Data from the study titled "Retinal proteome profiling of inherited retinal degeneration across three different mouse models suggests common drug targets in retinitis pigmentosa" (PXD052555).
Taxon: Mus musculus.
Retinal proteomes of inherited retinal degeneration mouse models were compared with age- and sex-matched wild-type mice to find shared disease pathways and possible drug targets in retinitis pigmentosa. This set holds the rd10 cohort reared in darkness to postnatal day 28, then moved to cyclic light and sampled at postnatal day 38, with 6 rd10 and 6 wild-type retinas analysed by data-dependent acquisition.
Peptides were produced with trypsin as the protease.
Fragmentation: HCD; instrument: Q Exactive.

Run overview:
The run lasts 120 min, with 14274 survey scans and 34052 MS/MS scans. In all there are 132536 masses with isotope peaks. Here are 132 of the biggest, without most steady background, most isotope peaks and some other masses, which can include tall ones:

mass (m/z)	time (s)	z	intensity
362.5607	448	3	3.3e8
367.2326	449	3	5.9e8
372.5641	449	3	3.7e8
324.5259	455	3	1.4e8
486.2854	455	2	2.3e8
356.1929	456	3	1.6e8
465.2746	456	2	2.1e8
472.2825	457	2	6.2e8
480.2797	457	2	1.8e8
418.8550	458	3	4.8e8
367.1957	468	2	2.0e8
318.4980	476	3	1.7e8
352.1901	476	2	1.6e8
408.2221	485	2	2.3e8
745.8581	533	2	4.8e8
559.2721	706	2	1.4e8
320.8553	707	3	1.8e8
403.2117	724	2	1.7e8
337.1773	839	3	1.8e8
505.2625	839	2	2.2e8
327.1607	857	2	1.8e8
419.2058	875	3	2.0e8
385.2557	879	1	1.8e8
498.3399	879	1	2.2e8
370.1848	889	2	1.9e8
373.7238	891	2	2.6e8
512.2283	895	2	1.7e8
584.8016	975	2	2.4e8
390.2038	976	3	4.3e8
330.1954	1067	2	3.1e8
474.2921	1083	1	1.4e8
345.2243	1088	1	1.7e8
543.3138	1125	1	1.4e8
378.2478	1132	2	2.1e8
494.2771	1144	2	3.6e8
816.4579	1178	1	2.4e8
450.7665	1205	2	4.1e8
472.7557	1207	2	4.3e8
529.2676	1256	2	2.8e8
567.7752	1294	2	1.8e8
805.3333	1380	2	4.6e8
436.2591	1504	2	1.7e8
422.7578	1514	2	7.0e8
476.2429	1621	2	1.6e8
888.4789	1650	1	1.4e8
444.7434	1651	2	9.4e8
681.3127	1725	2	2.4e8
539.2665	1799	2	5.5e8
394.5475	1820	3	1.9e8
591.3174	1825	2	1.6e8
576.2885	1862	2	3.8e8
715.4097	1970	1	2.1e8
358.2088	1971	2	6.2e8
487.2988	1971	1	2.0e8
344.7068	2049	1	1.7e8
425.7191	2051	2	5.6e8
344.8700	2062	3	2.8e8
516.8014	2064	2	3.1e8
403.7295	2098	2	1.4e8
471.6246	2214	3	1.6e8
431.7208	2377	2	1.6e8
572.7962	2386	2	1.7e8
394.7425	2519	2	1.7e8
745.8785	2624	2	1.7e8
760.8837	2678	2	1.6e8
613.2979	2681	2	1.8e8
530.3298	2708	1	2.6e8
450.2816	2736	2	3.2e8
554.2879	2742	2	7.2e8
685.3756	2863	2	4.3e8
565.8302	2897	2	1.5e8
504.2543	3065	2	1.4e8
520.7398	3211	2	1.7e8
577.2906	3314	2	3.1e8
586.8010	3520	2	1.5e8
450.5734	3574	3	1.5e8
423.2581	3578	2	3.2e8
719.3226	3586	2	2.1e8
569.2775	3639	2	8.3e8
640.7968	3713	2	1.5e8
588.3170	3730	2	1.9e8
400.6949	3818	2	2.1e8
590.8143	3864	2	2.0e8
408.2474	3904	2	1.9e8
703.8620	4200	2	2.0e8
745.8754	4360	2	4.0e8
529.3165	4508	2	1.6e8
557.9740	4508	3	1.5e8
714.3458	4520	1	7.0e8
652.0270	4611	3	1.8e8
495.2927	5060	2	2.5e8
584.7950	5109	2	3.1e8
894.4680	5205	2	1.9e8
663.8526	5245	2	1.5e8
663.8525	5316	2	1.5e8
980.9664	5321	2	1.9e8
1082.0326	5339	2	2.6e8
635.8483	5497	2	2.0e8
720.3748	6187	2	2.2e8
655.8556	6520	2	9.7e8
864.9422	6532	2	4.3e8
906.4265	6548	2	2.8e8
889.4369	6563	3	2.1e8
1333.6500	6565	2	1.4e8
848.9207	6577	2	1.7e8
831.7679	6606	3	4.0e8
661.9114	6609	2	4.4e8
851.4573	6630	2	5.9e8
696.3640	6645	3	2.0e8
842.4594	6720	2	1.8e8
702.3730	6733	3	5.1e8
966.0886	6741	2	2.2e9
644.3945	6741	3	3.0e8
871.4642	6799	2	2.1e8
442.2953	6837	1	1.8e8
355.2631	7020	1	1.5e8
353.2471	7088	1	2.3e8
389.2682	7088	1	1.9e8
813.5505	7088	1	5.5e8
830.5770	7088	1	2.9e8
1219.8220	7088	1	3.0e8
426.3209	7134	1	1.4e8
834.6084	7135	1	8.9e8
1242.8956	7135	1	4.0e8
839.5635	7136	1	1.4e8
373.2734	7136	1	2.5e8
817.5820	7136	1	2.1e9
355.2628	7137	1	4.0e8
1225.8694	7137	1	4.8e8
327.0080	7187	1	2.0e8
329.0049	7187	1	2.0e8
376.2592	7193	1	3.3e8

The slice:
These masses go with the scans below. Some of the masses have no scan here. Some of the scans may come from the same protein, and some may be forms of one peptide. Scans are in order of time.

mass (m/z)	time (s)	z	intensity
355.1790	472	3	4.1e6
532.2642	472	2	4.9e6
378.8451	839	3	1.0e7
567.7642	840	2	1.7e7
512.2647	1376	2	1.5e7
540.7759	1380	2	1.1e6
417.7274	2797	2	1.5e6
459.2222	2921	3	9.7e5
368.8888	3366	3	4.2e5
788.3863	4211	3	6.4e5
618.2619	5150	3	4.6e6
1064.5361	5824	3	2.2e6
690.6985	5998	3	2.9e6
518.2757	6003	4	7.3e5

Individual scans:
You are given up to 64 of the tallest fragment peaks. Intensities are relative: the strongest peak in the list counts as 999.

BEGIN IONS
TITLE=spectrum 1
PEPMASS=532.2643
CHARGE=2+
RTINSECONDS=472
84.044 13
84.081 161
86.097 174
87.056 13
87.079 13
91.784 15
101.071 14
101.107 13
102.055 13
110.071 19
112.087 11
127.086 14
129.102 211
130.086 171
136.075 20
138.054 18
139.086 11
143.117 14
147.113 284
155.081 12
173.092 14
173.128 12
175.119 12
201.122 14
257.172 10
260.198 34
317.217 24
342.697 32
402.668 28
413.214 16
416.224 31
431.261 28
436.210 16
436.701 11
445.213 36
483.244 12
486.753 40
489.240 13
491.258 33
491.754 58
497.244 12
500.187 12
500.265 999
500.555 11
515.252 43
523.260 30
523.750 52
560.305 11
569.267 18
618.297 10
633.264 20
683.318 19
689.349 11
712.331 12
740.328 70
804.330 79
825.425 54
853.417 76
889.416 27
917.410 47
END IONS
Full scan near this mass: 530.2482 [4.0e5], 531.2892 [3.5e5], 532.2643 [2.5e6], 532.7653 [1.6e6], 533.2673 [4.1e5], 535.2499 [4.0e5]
Sequence: AM[+15.9949]REENGLK (99%)
Explained peaks: 84.044: imm(E-H2O), 84.081: imm(K-NH3), 86.097: imm(L/I), 87.056: imm(N), 101.107: imm(K), 102.055: imm(E), 112.087: imm(R-NH3), 129.102: y1-H2O, 130.086: y1-NH3, 147.113: y1, 155.081: b2-CH4SO, 260.198: y2, 317.217: y3, 402.668: b7²⁺, 431.261: y4, 500.265: parent-CH4SO²⁺, 523.260: parent-H2O²⁺, 523.750: parent-NH3²⁺, 560.305: y5, 569.267: b5-CH4SO, 633.264: b5, 689.349: y6, 740.328: b7-CH4SO, 804.330: b7, 853.417: b8-CH4SO, 889.416: a8, 917.410: b8

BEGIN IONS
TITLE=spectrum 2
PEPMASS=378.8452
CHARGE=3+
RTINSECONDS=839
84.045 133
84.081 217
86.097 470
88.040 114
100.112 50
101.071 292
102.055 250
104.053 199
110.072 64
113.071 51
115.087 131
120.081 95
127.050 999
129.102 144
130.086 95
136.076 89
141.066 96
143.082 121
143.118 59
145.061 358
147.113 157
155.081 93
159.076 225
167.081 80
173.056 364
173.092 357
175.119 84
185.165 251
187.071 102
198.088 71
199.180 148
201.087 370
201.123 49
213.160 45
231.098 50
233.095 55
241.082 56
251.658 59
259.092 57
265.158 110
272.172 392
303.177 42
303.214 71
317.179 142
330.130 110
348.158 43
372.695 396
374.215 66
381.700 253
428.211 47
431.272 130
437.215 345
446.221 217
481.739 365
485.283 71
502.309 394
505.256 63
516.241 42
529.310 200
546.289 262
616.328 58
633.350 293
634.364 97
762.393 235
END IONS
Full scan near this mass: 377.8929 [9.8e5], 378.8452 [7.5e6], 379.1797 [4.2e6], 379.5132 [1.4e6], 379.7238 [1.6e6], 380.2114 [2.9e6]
Sequence: GDAEEMAQRK (99%)
Explained peaks: 84.045: imm(E-H2O), 84.081: imm(K-NH3), 88.040: imm(D), 101.071: imm(Q), 102.055: imm(E), 104.053: imm(M), 129.102: y1-H2O, 130.086: y1-NH3, 145.061: a2, 147.113: y1, 173.056: b2, 251.658: y4²⁺, 303.214: y2, 317.179: y5²⁺, 330.130: internal AEE, 372.695: y6-H2O²⁺, 381.700: y6²⁺, 431.272: y3, 437.215: y7-H2O²⁺, 446.221: y7²⁺, 481.739: y8²⁺, 485.283: y4-NH3, 502.309: y4, 616.328: y5-NH3, 633.350: y5, 762.393: y6

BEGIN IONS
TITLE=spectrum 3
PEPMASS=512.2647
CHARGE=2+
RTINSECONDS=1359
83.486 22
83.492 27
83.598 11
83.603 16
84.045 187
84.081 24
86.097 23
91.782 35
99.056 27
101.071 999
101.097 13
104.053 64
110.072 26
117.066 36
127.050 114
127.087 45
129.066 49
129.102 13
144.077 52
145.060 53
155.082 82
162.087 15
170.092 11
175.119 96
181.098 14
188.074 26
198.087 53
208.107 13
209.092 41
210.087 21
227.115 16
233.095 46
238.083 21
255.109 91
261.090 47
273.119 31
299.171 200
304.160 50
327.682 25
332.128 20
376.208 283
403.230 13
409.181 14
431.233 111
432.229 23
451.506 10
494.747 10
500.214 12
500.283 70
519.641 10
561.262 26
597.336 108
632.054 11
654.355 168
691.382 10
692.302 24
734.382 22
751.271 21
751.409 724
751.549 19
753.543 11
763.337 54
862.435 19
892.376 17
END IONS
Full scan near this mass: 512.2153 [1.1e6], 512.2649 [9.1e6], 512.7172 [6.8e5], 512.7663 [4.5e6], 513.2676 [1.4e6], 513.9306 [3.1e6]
Sequence: GSQPGPPVER (99%)
Explained peaks: 84.045: imm(E-H2O), 101.071: imm(Q), 117.066: a2, 127.050: b2-H2O, 127.087: internal PG-CO, 145.060: b2, 155.082: internal PG, 175.119: y1, 255.109: b3-H2O, 273.119: b3, 299.171: y5²⁺, 304.160: y2, 327.682: y6²⁺, 376.208: y7²⁺, 403.230: y3, 409.181: b5-H2O, 431.233: y8-H2O²⁺, 500.283: y4, 597.336: y5, 654.355: y6, 734.382: y7-NH3, 751.409: y7, 862.435: y8-NH3

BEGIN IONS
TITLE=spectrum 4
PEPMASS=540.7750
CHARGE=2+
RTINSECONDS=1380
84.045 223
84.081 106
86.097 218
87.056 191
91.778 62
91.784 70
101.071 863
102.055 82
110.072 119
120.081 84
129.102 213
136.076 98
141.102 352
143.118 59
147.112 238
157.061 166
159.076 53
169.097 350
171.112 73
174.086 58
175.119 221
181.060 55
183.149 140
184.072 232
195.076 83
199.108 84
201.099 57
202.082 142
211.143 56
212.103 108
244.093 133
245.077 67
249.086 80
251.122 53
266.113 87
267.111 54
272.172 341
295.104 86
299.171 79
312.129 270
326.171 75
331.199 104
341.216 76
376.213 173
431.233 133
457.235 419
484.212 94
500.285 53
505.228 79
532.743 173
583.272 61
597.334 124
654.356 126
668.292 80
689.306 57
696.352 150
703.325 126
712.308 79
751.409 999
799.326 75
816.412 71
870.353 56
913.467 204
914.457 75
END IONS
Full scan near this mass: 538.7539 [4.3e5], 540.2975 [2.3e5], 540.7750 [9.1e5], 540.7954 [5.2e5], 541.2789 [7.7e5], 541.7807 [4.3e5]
Against scan 3, this peptide measures about 57.02 Da heavier. Shared peaks include that scan's y1, y4, y5, y5²⁺, y6 and y7. Shifted by that mass: that scan's b2 to 202.082.
Sequence: [+57.0215]-GSQPGPPVER (70%)
Explained peaks: 84.045: imm(E-H2O), 87.056: a1, 101.071: imm(Q), 102.055: imm(E), 174.086: a2, 175.119: y1, 184.072: b2-H2O, 202.082: b2, 299.171: y5²⁺, 312.129: b3-H2O, 326.171: internal PVE, 431.233: y8-H2O²⁺, 484.212: b5, 500.285: y4, 597.334: y5, 654.356: y6, 751.409: y7

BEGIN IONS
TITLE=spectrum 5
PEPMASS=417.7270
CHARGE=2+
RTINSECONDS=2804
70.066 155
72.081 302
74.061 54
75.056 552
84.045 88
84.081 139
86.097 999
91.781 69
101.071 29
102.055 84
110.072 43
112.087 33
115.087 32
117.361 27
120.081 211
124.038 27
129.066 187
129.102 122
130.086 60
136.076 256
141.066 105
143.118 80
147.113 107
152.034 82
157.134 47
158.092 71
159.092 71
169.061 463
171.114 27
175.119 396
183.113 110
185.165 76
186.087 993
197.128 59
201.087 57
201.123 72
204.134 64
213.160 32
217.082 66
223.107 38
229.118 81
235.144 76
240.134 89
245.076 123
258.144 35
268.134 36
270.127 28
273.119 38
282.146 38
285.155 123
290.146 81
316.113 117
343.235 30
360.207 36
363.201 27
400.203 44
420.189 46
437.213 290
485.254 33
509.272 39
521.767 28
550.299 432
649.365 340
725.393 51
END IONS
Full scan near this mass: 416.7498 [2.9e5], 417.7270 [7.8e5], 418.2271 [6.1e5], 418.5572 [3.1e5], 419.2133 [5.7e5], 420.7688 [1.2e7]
Sequence: GQVLFDR (99%)
Explained peaks: 72.081: imm(V), 84.045: imm(Q-NH3), 86.097: imm(L/I), 101.071: imm(Q), 112.087: imm(R-NH3), 120.081: imm(F), 158.092: a2, 169.061: b2-NH3, 175.119: y1, 185.165: internal VL-CO, 186.087: b2, 213.160: internal VL, 273.119: y2-NH3, 285.155: b3, 290.146: y2, 420.189: y3-NH3, 437.213: y3, 550.299: y4, 649.365: y5

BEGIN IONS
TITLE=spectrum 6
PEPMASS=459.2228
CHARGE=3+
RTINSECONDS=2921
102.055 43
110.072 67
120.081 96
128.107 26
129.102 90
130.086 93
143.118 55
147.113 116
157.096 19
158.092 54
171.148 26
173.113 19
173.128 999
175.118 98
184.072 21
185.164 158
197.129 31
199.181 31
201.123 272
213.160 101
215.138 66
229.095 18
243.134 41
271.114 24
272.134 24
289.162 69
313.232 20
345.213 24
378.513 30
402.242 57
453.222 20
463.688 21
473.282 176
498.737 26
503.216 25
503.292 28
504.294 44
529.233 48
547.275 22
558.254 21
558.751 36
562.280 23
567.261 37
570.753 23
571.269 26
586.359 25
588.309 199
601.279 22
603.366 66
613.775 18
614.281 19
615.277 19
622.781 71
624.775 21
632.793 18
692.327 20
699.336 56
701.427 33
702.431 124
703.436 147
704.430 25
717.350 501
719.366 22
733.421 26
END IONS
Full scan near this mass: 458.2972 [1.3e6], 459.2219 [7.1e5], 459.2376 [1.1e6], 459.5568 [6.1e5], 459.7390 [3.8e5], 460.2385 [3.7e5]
Sequence: no confident match

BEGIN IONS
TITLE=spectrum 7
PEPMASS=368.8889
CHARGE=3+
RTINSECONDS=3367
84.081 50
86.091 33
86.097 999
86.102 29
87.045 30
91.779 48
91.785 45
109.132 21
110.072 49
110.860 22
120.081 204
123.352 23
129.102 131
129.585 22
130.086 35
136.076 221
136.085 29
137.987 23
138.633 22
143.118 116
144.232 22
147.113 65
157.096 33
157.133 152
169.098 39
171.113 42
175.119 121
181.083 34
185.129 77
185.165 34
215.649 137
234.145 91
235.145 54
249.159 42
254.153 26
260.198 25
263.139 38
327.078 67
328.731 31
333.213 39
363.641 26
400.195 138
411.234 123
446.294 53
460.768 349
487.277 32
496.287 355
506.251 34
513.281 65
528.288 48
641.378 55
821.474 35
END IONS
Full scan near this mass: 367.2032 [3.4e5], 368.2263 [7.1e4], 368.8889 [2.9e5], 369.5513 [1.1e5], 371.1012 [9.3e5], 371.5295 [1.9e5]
Sequence: LAVYIDRVR (99%)
Explained peaks: 86.097: imm(L/I), 136.076: imm(Y), 143.118: internal AV-CO, 157.133: a2, 171.113: internal AV, 175.119: y1, 185.129: b2, 215.649: y3²⁺, 235.145: internal VY-CO, 263.139: internal VY, 411.234: y6²⁺, 460.768: y7²⁺, 487.277: y8-H2O²⁺, 496.287: y8²⁺, 528.288: y4-NH3, 641.378: y5-NH3, 821.474: y6

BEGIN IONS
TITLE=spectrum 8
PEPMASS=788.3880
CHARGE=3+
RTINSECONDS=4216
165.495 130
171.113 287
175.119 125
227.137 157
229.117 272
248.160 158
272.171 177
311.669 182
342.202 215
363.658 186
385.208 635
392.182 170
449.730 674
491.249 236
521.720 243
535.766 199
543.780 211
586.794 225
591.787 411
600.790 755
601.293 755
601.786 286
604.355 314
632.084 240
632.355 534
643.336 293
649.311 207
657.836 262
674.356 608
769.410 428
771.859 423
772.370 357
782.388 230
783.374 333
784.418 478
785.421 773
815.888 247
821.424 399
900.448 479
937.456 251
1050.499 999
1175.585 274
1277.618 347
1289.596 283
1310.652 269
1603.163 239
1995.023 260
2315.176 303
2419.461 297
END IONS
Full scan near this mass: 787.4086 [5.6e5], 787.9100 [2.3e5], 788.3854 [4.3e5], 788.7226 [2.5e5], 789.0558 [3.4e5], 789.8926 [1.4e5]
Sequence: [+57.0215]-RLTGFHETSNINDFSAGVANR (35%)
Explained peaks: 171.113: internal VA, 175.119: y1, 385.208: b6²⁺, 449.730: b7²⁺, 491.249: b8-H2O²⁺, 591.787: b10-H2O²⁺, 600.790: b10²⁺, 601.293: b10²⁺ M+1, 604.355: a5, 632.355: b5, 674.356: y7, 769.410: b6, 771.859: b13²⁺, 782.388: parent-H2O³⁺, 821.424: y8, 1050.499: y10, 1277.618: y12

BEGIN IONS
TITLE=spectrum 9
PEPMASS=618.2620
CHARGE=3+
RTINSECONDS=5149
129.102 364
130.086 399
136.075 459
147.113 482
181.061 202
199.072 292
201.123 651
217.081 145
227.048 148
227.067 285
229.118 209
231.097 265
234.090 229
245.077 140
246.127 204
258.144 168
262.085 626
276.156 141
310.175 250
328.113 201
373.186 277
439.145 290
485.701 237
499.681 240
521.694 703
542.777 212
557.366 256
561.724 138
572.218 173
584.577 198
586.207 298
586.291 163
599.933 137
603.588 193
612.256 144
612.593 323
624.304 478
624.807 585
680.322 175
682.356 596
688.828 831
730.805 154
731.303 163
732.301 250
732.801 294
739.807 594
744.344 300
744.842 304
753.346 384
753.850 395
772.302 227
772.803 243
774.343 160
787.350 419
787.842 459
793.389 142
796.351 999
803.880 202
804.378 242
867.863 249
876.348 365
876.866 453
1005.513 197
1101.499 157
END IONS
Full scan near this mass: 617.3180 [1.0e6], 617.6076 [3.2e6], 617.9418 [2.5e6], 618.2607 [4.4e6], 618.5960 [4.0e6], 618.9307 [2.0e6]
Sequence: TC[+57.0215]LLNETGDEPFQYK with a calcium ion in place of two protons (+37.947 Da) (unlocalised) (40%)
Explained peaks: 129.102: y1-H2O, 130.086: y1-NH3, 136.075: imm(Y), 147.113: y1, 234.090: a2, 262.085: b2, 310.175: y2, 373.186: internal PFQ, 561.724: y9²⁺, 584.577: y14³⁺, 612.256: parent-H2O³⁺, 682.356: y5, 730.805: y12-H2O²⁺, 731.303: y12-H2O²⁺ M+1, 739.807: y12²⁺, 787.350: y13-H2O²⁺, 787.842: y13-NH3²⁺, 793.389: y6-H2O, 796.351: y13²⁺

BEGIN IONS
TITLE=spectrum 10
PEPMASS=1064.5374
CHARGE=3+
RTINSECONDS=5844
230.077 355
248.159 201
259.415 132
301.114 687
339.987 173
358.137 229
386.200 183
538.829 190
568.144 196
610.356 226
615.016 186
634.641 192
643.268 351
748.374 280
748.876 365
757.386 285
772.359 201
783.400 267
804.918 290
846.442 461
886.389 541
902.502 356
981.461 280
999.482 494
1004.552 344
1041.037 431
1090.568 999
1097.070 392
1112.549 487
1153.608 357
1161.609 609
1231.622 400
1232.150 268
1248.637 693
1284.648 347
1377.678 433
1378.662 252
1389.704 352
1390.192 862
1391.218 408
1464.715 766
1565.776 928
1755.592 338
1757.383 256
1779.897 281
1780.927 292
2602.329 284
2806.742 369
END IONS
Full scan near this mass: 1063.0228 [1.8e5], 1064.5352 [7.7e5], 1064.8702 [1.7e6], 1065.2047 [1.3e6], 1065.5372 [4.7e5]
Sequence: IDGGAGGDSGVLLTAQTITSESASTTTTTHITK (90%)
Explained peaks: 230.077: internal DGG, 248.159: y2, 301.114: internal DGGA, 643.268: b8, 783.400: y15²⁺, 886.389: b11, 902.502: y8, 981.461: b12-H2O, 999.482: b12, 1090.568: y10, 1097.070: y21²⁺, 1112.549: b13, 1153.608: y22²⁺, 1161.609: y11, 1231.622: y12-NH3, 1248.637: y12, 1284.648: b15, 1377.678: y13, 1389.704: y28²⁺, 1464.715: y14, 1565.776: y15, 1779.897: y17

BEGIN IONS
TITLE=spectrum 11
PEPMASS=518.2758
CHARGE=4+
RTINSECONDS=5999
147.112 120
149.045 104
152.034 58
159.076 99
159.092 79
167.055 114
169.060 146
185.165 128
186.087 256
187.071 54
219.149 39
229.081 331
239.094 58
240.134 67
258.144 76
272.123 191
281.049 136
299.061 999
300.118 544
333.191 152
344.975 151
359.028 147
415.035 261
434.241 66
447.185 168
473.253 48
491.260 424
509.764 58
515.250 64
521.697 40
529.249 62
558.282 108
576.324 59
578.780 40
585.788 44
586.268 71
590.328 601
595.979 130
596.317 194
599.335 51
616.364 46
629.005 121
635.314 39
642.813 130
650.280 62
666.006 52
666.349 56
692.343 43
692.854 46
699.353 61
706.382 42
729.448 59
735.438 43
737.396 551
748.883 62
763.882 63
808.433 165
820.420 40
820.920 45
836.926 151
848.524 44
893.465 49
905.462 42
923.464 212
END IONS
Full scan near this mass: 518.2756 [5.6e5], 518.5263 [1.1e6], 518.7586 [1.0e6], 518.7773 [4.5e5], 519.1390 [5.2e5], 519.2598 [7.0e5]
Sequence: GQVLFDRVC[+57.0215]EHLNLLEK (90%)
Explained peaks: 147.112: y1, 169.060: b2-NH3, 186.087: b2, 258.144: y2-H2O, 558.282: y13³⁺, 595.979: y14³⁺, 596.317: y14³⁺ M+1, 599.335: y5-NH3, 616.364: y5, 629.005: y15³⁺, 729.448: y6, 836.926: y13²⁺, 893.465: y14²⁺

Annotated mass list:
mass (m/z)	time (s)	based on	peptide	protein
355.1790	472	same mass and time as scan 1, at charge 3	AM[+15.9949]REENGLK	Glul
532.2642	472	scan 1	AM[+15.9949]REENGLK	Glul
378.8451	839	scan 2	GDAEEMAQRK	Epb41l2
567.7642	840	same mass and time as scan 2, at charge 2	GDAEEMAQRK	Epb41l2
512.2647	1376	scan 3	GSQPGPPVER	Epb41l2
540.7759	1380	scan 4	[+57.0215]-GSQPGPPVER (uncertain)	Epb41l2, if the peptide is right
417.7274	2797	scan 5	GQVLFDR	Epb41l2
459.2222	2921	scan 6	unlabelled	-
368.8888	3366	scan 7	LAVYIDRVR	Lmna
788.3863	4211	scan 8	[+57.0215]-RLTGFHETSNINDFSAGVANR (only a guess)	Glul, if the peptide is right
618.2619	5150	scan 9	TC[+57.0215]LLNETGDEPFQYK plus a calcium ion in place of two protons (+37.947 Da), site not determined (only a guess)	Glul, if the peptide is right
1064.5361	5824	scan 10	IDGGAGGDSGVLLTAQTITSESASTTTTTHITK	Epb41l2
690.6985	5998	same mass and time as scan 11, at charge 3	GQVLFDRVC[+57.0215]EHLNLLEK	Epb41l2
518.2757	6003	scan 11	GQVLFDRVC[+57.0215]EHLNLLEK	Epb41l2

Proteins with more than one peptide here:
- Scans 2, 3, 5, 10 and 11: 5 peptides of Band 4.1-like protein 2 (Epb41l2, O70318). These scans cover residues 45-54, 126-135, 233-249 and 894-926 of its 988 residues. Scan 4 may belong here too.